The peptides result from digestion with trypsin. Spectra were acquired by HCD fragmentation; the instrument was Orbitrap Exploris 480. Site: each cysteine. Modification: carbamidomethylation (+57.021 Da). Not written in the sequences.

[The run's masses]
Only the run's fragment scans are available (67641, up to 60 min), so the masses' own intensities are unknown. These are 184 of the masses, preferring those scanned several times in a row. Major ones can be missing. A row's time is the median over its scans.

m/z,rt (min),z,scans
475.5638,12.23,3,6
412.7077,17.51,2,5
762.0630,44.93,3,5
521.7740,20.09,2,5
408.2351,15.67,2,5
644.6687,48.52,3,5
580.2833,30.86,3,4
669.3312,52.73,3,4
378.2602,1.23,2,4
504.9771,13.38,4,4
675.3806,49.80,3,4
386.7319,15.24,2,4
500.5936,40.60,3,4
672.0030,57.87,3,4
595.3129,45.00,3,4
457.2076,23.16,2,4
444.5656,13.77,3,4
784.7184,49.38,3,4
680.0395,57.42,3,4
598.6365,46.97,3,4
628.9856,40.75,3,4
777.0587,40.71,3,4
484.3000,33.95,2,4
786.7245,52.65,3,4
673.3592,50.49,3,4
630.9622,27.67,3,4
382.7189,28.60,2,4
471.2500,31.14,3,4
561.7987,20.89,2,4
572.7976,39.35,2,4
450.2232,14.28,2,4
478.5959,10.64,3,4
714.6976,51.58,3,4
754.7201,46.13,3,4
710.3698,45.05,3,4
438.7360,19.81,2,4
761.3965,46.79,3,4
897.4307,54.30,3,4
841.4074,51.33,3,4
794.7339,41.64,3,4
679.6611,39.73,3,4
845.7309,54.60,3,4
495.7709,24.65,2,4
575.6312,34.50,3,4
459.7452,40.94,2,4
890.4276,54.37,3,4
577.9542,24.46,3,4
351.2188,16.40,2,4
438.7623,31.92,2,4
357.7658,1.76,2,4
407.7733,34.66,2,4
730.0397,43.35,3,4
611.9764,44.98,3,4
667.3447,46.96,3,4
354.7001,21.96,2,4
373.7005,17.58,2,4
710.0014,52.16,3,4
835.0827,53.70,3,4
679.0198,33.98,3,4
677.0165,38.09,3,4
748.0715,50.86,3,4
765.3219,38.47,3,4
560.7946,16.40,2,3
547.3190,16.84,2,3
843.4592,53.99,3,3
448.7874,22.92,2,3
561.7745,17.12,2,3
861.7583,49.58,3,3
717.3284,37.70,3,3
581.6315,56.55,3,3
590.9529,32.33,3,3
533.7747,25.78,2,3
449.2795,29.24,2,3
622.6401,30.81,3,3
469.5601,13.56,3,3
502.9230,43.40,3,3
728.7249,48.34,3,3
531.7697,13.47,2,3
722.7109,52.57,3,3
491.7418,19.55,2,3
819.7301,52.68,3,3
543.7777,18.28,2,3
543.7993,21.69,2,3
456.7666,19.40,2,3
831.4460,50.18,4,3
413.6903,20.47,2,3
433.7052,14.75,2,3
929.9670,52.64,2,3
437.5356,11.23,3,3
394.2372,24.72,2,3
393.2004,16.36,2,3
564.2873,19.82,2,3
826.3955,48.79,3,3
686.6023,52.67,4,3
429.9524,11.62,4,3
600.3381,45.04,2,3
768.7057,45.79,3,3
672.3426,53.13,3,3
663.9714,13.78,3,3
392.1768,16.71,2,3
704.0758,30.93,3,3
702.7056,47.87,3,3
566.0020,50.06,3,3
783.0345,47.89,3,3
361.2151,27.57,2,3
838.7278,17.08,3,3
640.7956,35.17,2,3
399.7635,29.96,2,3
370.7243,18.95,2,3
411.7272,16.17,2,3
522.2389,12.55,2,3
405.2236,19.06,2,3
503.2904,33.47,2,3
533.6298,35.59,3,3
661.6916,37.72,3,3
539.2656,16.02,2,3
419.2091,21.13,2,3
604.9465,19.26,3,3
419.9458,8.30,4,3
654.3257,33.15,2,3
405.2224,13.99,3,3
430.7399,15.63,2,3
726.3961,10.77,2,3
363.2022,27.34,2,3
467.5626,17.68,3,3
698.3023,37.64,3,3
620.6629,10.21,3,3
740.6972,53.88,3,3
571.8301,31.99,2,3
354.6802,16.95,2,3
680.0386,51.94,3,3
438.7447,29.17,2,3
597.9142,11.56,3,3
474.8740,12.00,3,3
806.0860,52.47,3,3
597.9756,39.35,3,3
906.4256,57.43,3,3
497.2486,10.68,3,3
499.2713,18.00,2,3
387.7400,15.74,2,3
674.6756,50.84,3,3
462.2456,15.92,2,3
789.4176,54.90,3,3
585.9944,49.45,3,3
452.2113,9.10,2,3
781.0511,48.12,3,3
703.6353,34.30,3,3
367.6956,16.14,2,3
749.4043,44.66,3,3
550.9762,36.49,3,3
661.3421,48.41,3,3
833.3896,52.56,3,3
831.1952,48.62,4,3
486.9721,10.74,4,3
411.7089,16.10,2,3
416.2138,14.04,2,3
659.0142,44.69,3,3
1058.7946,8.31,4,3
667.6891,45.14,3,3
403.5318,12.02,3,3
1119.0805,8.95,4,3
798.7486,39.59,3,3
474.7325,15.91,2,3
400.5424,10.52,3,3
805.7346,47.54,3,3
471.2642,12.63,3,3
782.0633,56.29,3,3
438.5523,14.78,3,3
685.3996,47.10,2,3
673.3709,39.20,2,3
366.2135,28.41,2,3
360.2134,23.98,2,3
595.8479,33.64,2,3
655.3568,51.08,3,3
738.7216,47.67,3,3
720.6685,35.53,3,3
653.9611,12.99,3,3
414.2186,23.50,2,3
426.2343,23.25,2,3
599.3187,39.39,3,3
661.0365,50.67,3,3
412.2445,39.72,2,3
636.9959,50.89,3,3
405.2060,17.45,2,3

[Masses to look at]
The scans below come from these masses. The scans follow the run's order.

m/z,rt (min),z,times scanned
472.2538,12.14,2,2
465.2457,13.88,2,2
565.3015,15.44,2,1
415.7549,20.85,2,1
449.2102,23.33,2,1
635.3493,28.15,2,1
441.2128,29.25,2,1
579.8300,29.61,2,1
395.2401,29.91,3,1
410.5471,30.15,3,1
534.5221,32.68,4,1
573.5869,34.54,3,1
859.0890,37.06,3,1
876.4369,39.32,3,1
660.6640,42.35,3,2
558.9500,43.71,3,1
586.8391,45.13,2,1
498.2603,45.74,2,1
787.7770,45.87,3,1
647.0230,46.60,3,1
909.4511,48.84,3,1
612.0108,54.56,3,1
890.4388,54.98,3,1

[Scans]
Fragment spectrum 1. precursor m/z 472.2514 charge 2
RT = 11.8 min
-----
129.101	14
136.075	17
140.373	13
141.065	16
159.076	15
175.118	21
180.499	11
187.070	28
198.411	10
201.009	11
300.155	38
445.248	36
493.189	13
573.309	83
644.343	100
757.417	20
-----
Marked peaks: 175.118 y(1) | 445.248 y(4) | 573.309 y(5) | 644.343 y(6) | 187.070 b(2) | 300.155 b(3) | 159.076 a(2)
Leading candidate: ADLAQAQAR (secure, 99%)

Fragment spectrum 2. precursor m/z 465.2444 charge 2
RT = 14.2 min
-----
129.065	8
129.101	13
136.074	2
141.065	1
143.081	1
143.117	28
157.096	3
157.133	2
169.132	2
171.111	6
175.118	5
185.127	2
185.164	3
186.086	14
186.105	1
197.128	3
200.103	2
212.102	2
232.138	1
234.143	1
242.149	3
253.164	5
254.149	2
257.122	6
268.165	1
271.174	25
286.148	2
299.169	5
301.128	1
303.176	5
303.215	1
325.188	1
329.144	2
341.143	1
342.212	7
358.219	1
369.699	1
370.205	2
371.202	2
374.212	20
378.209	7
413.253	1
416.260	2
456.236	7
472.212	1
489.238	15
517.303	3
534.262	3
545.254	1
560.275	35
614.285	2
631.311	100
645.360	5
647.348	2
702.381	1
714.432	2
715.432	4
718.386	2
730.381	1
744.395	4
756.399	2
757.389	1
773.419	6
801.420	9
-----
Marked peaks: 175.118 y(1) | 232.138 y(2) | 303.176 y(3) | 374.212 y(4) | 489.238 y(5) | 560.275 y(6) | 631.311 y(7) | 744.395 y(8) | 801.420 y(9) | 129.065 b(2) | 186.086 b(3) | 299.169 b(4) | 370.205 b(5) | 286.148 y(3)-NH3 | 472.212 y(5)-NH3 | 614.285 y(7)-NH3 | 271.174 a(4) | 342.212 a(5) | 456.236 parent-H2O++ | 143.081 int(AA) | 143.117 int(GI-CO) | 157.133 int(IA-CO) | 171.111 int(GI) | 185.127 int(IA) | 200.103 int(AAG) | 242.149 int(AGI) | 329.144 int(AADA)
Leading candidate: GAGIAADAAGR (secure, 99%)

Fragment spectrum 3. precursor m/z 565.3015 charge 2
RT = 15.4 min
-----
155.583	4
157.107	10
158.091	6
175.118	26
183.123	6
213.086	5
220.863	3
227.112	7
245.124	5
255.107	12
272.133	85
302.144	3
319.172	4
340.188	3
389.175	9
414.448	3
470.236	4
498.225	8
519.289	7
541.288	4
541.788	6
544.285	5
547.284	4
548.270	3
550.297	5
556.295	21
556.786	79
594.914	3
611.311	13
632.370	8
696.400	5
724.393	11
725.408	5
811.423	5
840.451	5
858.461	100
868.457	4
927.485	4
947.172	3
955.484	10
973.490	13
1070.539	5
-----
Marked peaks: 175.118 y(1) | 319.172 y(3) | 519.289 y(5) | 632.370 y(6) | 858.461 y(8) | 973.490 y(9) | 272.133 b(2) | 498.225 b(4) | 611.311 b(5) | 724.393 b(6) | 811.423 b(7) | 868.457 b(8) | 955.484 b(9) | 157.107 y(1)-H2O | 158.091 y(1)-NH3 | 245.124 y(2)-NH3 | 302.144 y(3)-NH3 | 389.175 y(4)-NH3 | 840.451 y(8)-H2O | 255.107 b(2)-NH3 | 470.236 a(4) | 696.400 a(6) | 927.485 a(9) | 556.295 parent-H2O++ | 556.786 parent-NH3++ | 213.086 int(DP)
Leading candidate: RDPELISGSR (secure, 99%)

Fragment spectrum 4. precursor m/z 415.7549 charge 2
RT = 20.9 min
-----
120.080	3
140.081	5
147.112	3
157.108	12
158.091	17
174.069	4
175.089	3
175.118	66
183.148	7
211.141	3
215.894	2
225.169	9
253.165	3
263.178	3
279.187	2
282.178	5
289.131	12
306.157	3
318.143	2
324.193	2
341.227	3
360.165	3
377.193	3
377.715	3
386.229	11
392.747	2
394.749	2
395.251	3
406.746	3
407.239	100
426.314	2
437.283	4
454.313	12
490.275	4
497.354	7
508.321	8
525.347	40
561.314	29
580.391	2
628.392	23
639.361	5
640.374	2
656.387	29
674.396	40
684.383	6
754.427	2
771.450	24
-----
Marked peaks: 175.118 y(1) | 306.157 y(2) | 377.193 y(3) | 490.275 y(4) | 561.314 y(5) | 674.396 y(6) | 341.227 b(3) | 454.313 b(4) | 525.347 b(5) | 263.178 b(5)++ | 656.387 b(6) | 157.108 y(1)-H2O | 158.091 y(1)-NH3 | 289.131 y(2)-NH3 | 360.165 y(3)-NH3 | 253.165 b(2)-NH3 | 437.283 b(4)-NH3 | 508.321 b(5)-NH3 | 639.361 b(6)-NH3 | 426.314 a(4) | 497.354 a(5) | 628.392 a(6) | 406.746 parent-H2O++ | 407.239 parent-NH3++
Leading candidate: RLALAMR (secure, 99%)

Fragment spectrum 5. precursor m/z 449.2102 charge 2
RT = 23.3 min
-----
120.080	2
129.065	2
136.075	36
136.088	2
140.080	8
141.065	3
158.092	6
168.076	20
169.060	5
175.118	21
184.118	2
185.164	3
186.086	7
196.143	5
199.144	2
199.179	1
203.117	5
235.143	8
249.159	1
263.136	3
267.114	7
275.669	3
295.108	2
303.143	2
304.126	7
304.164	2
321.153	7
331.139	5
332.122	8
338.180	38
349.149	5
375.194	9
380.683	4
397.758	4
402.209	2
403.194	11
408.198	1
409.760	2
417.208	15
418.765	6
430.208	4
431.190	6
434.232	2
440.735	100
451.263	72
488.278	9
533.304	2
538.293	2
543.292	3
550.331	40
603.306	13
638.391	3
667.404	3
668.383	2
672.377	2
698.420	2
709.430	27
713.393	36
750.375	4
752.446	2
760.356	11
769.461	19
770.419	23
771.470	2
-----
Marked peaks: 175.118 y(1) | 304.164 y(2) | 375.194 y(3) | 488.278 y(4) | 603.306 y(5) | 750.375 y(6) | 295.108 b(2) | 158.092 y(1)-NH3 | 267.114 a(2) | 417.208 parent-CH4SO++ | 120.080 imm. F
Leading candidate: M[Oxidation]FDIAER (probable, 90%)

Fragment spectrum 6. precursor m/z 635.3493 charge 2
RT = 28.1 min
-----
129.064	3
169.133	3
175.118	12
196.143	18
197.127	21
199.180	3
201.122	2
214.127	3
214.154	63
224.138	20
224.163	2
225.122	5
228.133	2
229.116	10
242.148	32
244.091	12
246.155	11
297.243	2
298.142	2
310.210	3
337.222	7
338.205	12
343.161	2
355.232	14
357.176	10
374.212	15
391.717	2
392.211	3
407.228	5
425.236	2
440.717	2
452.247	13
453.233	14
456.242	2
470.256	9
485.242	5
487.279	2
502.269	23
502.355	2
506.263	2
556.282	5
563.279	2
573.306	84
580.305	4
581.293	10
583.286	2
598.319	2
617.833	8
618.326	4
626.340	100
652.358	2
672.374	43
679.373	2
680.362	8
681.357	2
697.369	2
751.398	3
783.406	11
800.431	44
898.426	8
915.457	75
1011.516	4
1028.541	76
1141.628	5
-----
Marked peaks: 175.118 y(1) | 246.155 y(2) | 374.212 y(4) | 502.269 y(5) | 800.431 y(8) | 915.457 y(9) | 1028.541 y(10) | 1141.628 y(11) | 242.148 b(2) | 355.232 b(3) | 470.256 b(4) | 485.242 y(5)-NH3 | 783.406 y(8)-NH3 | 898.426 y(9)-NH3 | 1011.516 y(10)-NH3 | 506.263 y(10)-NH3++ | 224.138 b(2)-H2O | 225.122 b(2)-NH3 | 337.222 b(3)-H2O | 338.205 b(3)-NH3 | 452.247 b(4)-H2O | 453.233 b(4)-NH3 | 751.398 b(7)-NH3 | 214.154 a(2) | 626.340 parent-H2O++ | 129.064 int(AG) | 201.122 int(LD-CO) | 229.116 int(LD)
Leading candidate: QLLDGIQQAGAR (secure, 98%)

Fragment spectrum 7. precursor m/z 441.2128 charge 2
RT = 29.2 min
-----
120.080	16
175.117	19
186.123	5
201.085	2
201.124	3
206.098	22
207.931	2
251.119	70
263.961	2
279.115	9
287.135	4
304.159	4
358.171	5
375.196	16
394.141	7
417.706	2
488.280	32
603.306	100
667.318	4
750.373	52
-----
Against scan 5, the neutral mass is about 15.99 Da lighter. Recurring here: scan 5's y(1), y(2), y(3), y(4), y(5) and y(6). Moved by the same mass: scan 5's b(2) to 279.115.
Marked peaks: 175.117 y(1) | 304.159 y(2) | 375.196 y(3) | 488.280 y(4) | 603.306 y(5) | 750.373 y(6) | 279.115 b(2) | 394.141 b(3) | 287.135 y(2)-NH3 | 358.171 y(3)-NH3 | 251.119 a(2) | 201.085 int(AE) | 120.080 imm. F
Leading candidate: MFDIAER (secure, 99%)

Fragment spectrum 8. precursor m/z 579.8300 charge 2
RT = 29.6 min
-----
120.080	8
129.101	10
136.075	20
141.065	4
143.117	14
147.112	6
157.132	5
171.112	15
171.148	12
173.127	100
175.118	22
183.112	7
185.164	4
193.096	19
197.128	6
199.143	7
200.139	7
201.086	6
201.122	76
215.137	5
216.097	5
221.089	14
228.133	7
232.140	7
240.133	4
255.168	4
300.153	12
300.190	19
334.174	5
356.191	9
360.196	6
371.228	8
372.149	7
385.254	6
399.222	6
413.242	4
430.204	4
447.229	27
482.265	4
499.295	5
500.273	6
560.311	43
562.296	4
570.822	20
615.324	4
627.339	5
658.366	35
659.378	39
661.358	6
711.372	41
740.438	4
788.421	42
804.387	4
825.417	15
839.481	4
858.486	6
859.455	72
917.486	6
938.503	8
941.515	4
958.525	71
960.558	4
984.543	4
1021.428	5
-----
Marked peaks: 175.118 y(1) | 232.140 y(2) | 360.196 y(3) | 447.229 y(4) | 560.311 y(5) | 659.378 y(6) | 788.421 y(7) | 859.455 y(8) | 958.525 y(9) | 201.122 b(2) | 300.190 b(3) | 371.228 b(4) | 500.273 b(5) | 430.204 y(4)-NH3 | 183.112 b(2)-H2O | 173.127 a(2) | 570.822 parent-H2O++ | 143.117 int(VA-CO) | 171.112 int(VA) | 171.148 int(VV-CO) | 199.143 int(VV) | 201.086 int(AE) | 216.097 int(SQ) | 300.153 int(VAE) | 399.222 int(VVAE)
Leading candidate: TVVAEVISQGR (secure, 99%)

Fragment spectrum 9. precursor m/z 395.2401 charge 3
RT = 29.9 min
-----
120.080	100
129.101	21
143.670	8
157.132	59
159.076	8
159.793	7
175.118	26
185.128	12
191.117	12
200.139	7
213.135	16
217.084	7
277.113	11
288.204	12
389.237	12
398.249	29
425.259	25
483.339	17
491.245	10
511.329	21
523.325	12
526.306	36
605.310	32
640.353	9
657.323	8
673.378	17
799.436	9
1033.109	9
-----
Marked peaks: 175.118 y(1) | 288.204 y(2) | 425.259 y(3) | 213.135 y(3)++ | 526.306 y(4) | 673.378 y(5) | 398.249 b(3) | 511.329 b(4) | 191.117 b(3)-NH3++ | 483.339 a(4) | 389.237 parent-H2O+++ | 120.080 imm. F
Leading candidate: RLQLFTHLR (secure, 99%)

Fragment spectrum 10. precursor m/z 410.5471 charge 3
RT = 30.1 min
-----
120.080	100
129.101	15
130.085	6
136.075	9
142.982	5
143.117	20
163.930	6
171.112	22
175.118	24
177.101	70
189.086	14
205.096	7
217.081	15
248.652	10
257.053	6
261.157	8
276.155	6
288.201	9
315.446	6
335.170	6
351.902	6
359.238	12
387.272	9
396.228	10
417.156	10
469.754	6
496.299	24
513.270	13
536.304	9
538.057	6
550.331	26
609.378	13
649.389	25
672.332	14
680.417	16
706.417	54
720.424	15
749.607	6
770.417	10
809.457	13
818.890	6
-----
Marked peaks: 175.118 y(1) | 288.201 y(2) | 359.238 y(3) | 496.299 y(4) | 248.652 y(4)++ | 609.378 y(5) | 680.417 y(6) | 809.457 y(7) | 469.754 y(8)++ | 513.270 y(9)++ | 205.096 b(2) | 396.228 y(7)-H2O++ | 177.101 a(2) | 189.086 int(SE-CO) | 217.081 int(SE) | 417.156 int(SEEA) | 120.080 imm. F
Leading candidate: GFSEEAIHALR (secure, 99%)

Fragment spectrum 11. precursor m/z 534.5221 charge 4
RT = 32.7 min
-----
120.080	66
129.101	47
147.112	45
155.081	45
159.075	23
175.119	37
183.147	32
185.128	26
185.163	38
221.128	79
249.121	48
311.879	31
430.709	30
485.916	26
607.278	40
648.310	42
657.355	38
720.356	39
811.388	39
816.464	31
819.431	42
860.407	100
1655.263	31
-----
Marked peaks: nothing assigned
Leading candidate: no reliable match

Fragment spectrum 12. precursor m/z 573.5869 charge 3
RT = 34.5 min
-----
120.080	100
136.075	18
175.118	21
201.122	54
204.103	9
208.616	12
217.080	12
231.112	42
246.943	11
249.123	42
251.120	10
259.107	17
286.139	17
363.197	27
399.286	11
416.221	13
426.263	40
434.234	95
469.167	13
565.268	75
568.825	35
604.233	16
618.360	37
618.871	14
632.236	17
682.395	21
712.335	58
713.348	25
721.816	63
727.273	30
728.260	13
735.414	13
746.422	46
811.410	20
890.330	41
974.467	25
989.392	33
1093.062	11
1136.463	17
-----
Marked peaks: 175.118 y(1) | 363.197 y(3) | 434.234 y(4) | 565.268 y(5) | 712.335 y(6) | 811.410 y(7) | 974.467 y(8) | 721.816 y(12)++ | 416.221 y(4)-H2O | 208.616 y(4)-H2O++ | 259.107 b(2)-H2O | 727.273 b(6)-H2O | 890.330 b(7)-H2O | 989.392 b(8)-H2O | 1136.463 b(9)-H2O | 249.123 a(2) | 217.080 int(SE) | 469.167 int(SEDH) | 120.080 imm. F | 136.075 imm. Y
Leading candidate: EFSEDHYVFMATSR (secure, 99%)

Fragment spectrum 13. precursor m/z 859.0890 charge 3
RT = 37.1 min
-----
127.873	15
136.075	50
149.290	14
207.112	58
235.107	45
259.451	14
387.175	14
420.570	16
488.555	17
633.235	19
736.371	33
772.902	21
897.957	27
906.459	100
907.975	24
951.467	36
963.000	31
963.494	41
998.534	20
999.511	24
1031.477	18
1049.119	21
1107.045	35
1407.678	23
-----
Marked peaks: 736.371 y(6) | 951.467 y(8) | 906.459 y(16)++ | 963.000 y(17)++ | 235.107 b(2) | 207.112 a(2) | 136.075 imm. Y | 963.494 y(17)++ isotope
Leading candidate: AYEDTALPIGHNQTISQPYMVAR (probable, 90%)

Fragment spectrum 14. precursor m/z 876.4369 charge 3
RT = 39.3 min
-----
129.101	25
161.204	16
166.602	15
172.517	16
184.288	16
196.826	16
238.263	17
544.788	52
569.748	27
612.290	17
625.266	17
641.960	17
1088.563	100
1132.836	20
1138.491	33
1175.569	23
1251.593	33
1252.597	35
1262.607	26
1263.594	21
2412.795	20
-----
Marked peaks: 1088.563 y(12) | 544.788 y(12)++ | 1175.569 y(23)++ | 1138.491 b(9) | 569.748 b(9)++ | 1251.593 b(10) | 1252.597 b(10) isotope
Leading candidate: FEQHPEPSWLISSPGTGGTTATLGR at M+1 (uncertain, 60%)

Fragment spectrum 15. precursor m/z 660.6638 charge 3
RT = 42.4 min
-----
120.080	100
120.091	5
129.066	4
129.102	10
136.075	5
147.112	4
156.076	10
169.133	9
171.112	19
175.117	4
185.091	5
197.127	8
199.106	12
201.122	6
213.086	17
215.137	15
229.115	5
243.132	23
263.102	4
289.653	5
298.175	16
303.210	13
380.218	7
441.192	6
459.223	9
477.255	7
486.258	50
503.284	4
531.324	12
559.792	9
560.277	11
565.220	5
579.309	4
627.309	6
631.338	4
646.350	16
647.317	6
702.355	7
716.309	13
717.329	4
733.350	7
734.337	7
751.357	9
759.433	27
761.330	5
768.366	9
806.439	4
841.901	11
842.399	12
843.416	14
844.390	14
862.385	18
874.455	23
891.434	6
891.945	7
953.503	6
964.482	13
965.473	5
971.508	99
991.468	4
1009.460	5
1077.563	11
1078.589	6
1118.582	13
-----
Marked peaks: 147.112 y(1) | 303.210 y(2) | 531.324 y(4) | 646.350 y(5) | 759.433 y(6) | 380.218 y(6)++ | 874.455 y(7) | 971.508 y(8) | 486.258 y(8)++ | 1118.582 y(9) | 559.792 y(9)++ | 768.366 y(13)++ | 841.901 y(14)++ | 891.434 y(15)++ | 199.106 b(2) | 298.175 b(3) | 560.277 b(5) | 734.337 b(7) | 862.385 b(8) | 1009.460 b(9) | 129.102 y(1)-H2O | 953.503 y(8)-H2O | 477.255 y(8)-H2O++ | 844.390 b(8)-H2O | 171.112 a(2) | 169.133 int(PV-CO) | 185.091 int(PD-CO) | 197.127 int(PV) | 201.122 int(DL-CO) | 213.086 int(PD) | 229.115 int(DL) | 263.102 int(FD) | 441.192 int(PDLD) | 459.223 int(PVFD) | 120.080 imm. F | 842.399 y(14)++ isotope
Leading candidate: TPVFDSSQFPDLDLDRK (secure, 99%)

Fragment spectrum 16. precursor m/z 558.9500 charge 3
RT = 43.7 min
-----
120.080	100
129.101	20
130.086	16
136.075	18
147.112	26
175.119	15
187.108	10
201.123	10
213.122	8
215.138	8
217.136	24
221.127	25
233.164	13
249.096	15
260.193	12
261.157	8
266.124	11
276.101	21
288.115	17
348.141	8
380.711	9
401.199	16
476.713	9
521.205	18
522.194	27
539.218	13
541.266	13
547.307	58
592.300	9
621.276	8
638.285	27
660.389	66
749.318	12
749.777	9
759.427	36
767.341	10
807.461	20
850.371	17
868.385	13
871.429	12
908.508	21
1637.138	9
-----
Marked peaks: 147.112 y(1) | 260.193 y(2) | 547.307 y(5) | 660.389 y(6) | 807.461 y(7) | 908.508 y(8) | 266.124 b(2) | 539.218 b(5) | 638.285 b(6) | 767.341 b(7) | 868.385 b(8) | 129.101 y(1)-H2O | 130.086 y(1)-NH3 | 249.096 b(2)-NH3 | 521.205 b(5)-H2O | 522.194 b(5)-NH3 | 749.318 b(7)-H2O | 850.371 b(8)-H2O | 201.123 int(IS) | 233.164 int(FI-CO) | 261.157 int(FI) | 288.115 int(SEA) | 401.199 int(ISEA) | 120.080 imm. F
Leading candidate: QHSADVETFISEAIK (secure, 99%)

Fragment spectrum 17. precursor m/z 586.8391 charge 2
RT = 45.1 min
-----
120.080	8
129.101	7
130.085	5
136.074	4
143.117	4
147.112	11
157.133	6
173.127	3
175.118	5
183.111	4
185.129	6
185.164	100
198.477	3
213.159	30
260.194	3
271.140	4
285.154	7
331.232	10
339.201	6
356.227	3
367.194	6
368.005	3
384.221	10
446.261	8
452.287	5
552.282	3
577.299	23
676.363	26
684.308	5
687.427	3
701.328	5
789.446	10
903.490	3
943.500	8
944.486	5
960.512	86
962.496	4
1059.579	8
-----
Marked peaks: 147.112 y(1) | 260.194 y(2) | 331.232 y(3) | 446.261 y(4) | 577.299 y(5) | 676.363 y(6) | 789.446 y(7) | 903.490 y(8) | 960.512 y(9) | 1059.579 y(10) | 213.159 b(2) | 384.221 b(4) | 129.101 y(1)-H2O | 130.085 y(1)-NH3 | 367.194 b(4)-NH3 | 185.164 a(2) | 356.227 a(4) | 157.133 int(AL-CO) | 185.129 int(AL) | 271.140 int(VGN) | 285.154 int(GNL)
Leading candidate: LVGNLVMDALK (secure, 99%)

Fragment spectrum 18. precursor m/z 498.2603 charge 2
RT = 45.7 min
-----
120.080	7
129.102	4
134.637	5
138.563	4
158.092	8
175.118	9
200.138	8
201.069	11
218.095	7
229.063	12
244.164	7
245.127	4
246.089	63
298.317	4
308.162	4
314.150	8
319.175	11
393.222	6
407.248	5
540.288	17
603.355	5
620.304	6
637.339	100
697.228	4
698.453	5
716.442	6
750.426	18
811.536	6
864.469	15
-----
Marked peaks: 175.118 y(1) | 393.222 y(3) | 540.288 y(4) | 637.339 y(5) | 319.175 y(5)++ | 750.426 y(6) | 864.469 y(7) | 246.089 b(2) | 158.092 y(1)-NH3 | 229.063 b(2)-NH3 | 218.095 a(2) | 245.127 int(PF) | 120.080 imm. F
Leading candidate: MNLPFFAR (secure, 99%)

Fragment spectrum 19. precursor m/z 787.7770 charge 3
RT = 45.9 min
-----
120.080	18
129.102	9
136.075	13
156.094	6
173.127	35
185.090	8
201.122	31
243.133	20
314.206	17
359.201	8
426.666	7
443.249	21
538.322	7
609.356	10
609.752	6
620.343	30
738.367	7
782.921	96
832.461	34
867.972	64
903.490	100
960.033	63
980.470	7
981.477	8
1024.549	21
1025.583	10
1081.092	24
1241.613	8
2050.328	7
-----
Marked peaks: 359.201 y(3) | 620.343 y(12)++ | 782.921 y(15)++ | 832.461 y(16)++ | 867.972 y(17)++ | 903.490 y(18)++ | 960.033 y(19)++ | 1024.549 y(20)++ | 1081.092 y(21)++ | 201.122 b(2) | 314.206 b(3) | 443.249 b(4) | 538.322 b(5)-H2O | 609.356 b(6)-H2O | 173.127 a(2) | 185.090 int(PS) | 243.133 int(LE)
Leading candidate: TVLEIAAVPLDSGARPILGEPSR (probable, 90%)

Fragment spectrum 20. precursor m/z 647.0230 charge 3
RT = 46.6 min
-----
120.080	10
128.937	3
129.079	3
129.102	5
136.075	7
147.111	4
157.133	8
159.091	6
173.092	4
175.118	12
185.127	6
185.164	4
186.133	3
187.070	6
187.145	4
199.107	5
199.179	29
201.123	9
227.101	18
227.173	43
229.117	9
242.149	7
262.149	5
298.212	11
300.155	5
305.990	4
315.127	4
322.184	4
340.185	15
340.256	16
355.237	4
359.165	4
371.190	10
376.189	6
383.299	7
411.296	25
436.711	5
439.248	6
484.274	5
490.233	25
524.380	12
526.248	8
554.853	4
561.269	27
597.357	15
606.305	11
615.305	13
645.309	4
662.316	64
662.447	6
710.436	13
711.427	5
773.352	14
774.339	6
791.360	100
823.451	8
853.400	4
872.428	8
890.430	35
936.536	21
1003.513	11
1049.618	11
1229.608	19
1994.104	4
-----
Marked peaks: 175.118 y(1) | 262.149 y(2) | 376.189 y(3) | 490.233 y(4) | 561.269 y(5) | 662.316 y(6) | 791.360 y(7) | 890.430 y(8) | 1003.513 y(9) | 1229.608 y(11) | 615.305 y(11)++ | 227.173 b(2) | 340.256 b(3) | 411.296 b(4) | 524.380 b(5) | 710.436 b(7) | 936.536 b(9) | 1049.618 b(10) | 359.165 y(3)-NH3 | 773.352 y(7)-H2O | 774.339 y(7)-NH3 | 872.428 y(8)-H2O | 436.711 y(8)-H2O++ | 606.305 y(11)-H2O++ | 199.179 a(2) | 383.299 a(4) | 157.133 int(LA-CO) | 173.092 int(TA) | 185.127 int(LA) | 187.070 int(GE) | 199.107 int(EP-CO) | 201.123 int(VE-CO) | 227.101 int(EP) | 229.117 int(VE) | 242.149 int(AIG) | 298.212 int(LLA) | 300.155 int(IGE) | 340.185 int(PEL) | 371.190 int(AIGE)
Leading candidate: LLLAIGEPELVETANNSR (secure, 99%)

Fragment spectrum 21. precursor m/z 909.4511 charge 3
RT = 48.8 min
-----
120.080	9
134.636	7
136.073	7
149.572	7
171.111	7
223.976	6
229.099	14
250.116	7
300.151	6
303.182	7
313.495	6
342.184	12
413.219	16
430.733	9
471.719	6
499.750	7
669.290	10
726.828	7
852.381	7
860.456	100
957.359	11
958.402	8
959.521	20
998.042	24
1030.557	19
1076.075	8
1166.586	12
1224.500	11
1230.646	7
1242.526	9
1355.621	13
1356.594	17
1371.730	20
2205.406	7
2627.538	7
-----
Marked peaks: 860.456 y(7) | 430.733 y(7)++ | 959.521 y(8) | 1030.557 y(9) | 1371.730 y(12) | 957.359 b(9) | 1242.526 b(12) | 1224.500 b(12)-H2O | 171.111 int(AV) | 229.099 int(PM) | 342.184 int(LPM) | 413.219 int(PMLA) | 136.073 imm. Y
Leading candidate: EPEEAGQDTPSTLPMLAVPQIPSYR (uncertain, 60%)

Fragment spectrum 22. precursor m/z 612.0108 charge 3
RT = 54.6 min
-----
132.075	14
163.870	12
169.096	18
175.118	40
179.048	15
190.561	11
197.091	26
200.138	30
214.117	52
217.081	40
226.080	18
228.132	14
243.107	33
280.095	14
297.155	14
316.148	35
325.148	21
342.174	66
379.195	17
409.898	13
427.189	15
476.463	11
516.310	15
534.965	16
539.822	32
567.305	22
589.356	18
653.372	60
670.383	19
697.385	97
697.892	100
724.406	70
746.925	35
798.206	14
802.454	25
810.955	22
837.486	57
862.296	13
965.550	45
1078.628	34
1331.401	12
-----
Marked peaks: 175.118 y(1) | 516.310 y(4) | 653.372 y(5) | 724.406 y(6) | 837.486 y(7) | 965.550 y(8) | 1078.628 y(9) | 539.822 y(9)++ | 589.356 y(10)++ | 697.385 y(12)++ | 746.925 y(13)++ | 810.955 y(14)++ | 214.117 b(2) | 342.174 b(3) | 802.454 y(14)-NH3++ | 197.091 b(2)-NH3 | 325.148 b(3)-NH3 | 200.138 int(QV-CO) | 217.081 int(SE) | 228.132 int(QV) | 243.107 int(NQ) | 316.148 int(VSE) | 697.892 y(12)++ isotope
Leading candidate: VNQVSEVLQLAHLLDR (secure, 99%)

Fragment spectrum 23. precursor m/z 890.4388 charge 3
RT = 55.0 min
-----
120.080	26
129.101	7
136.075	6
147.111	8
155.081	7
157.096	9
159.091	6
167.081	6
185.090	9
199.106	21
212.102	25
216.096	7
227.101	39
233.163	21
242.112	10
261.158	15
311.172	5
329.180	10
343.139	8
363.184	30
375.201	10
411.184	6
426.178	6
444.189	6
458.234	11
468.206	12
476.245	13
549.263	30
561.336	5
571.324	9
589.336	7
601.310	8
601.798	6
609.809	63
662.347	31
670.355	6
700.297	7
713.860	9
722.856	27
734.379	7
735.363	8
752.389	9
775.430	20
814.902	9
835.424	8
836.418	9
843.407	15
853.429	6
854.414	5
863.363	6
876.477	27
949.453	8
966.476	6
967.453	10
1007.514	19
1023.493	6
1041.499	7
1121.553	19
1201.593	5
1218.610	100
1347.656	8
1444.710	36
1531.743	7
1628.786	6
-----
Marked peaks: 147.111 y(1) | 363.184 y(3) | 549.263 y(4) | 662.347 y(5) | 775.430 y(6) | 876.477 y(7) | 1007.514 y(8) | 1121.553 y(9) | 1218.610 y(10) | 609.809 y(10)++ | 1347.656 y(11) | 1444.710 y(12) | 722.856 y(12)++ | 1531.743 y(13) | 1628.786 y(14) | 814.902 y(14)++ | 843.407 y(15)++ | 261.158 b(2) | 375.201 b(3) | 476.245 b(4) | 589.336 b(5) | 752.389 b(6) | 1041.499 b(9) | 129.101 y(1)-H2O | 1201.593 y(10)-NH3 | 458.234 b(4)-H2O | 571.324 b(5)-H2O | 734.379 b(6)-H2O | 735.363 b(6)-NH3 | 835.424 b(7)-H2O | 836.418 b(7)-NH3 | 966.476 b(8)-H2O | 967.453 b(8)-NH3 | 1023.493 b(9)-H2O | 233.163 a(2) | 561.336 a(5) | 155.081 int(GP) | 157.096 int(PS-CO) | 167.081 int(PS-H2O) | 185.090 int(PS) | 199.106 int(PE-CO) | 212.102 int(PN) | 216.096 int(NT) | 227.101 int(PE) | 242.112 int(GPS) | 311.172 int(LNT-H2O) | 329.180 int(LNT) | 343.139 int(PNM) | 411.184 int(PSPE) | 444.189 int(PNMT) | 670.355 int(PNMTIL) | 120.080 imm. F | 136.075 imm. Y | 159.091 imm. W
Leading candidate: FLNTLYTMGPSPEPNMTILWSEK (secure, 99%)

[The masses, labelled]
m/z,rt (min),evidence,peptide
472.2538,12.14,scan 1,ADLAQAQAR
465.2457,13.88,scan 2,GAGIAADAAGR
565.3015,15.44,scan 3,RDPELISGSR
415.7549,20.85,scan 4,RLALAMR
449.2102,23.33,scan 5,M[Oxidation]FDIAER
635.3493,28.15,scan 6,QLLDGIQQAGAR
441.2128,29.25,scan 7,MFDIAER
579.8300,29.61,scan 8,TVVAEVISQGR
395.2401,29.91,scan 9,RLQLFTHLR
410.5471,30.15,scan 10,GFSEEAIHALR
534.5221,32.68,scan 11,unassigned
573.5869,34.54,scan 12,EFSEDHYVFMATSR
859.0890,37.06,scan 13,AYEDTALPIGHNQTISQPYMVAR
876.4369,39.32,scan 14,FEQHPEPSWLISSPGTGGTTATLGR at M+1 (uncertain)
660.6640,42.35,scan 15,TPVFDSSQFPDLDLDRK
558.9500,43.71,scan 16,QHSADVETFISEAIK
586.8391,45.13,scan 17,LVGNLVMDALK
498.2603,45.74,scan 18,MNLPFFAR
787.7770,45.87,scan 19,TVLEIAAVPLDSGARPILGEPSR
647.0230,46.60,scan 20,LLLAIGEPELVETANNSR
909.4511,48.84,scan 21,EPEEAGQDTPSTLPMLAVPQIPSYR (uncertain)
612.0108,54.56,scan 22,VNQVSEVLQLAHLLDR
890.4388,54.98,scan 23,FLNTLYTMGPSPEPNMTILWSEK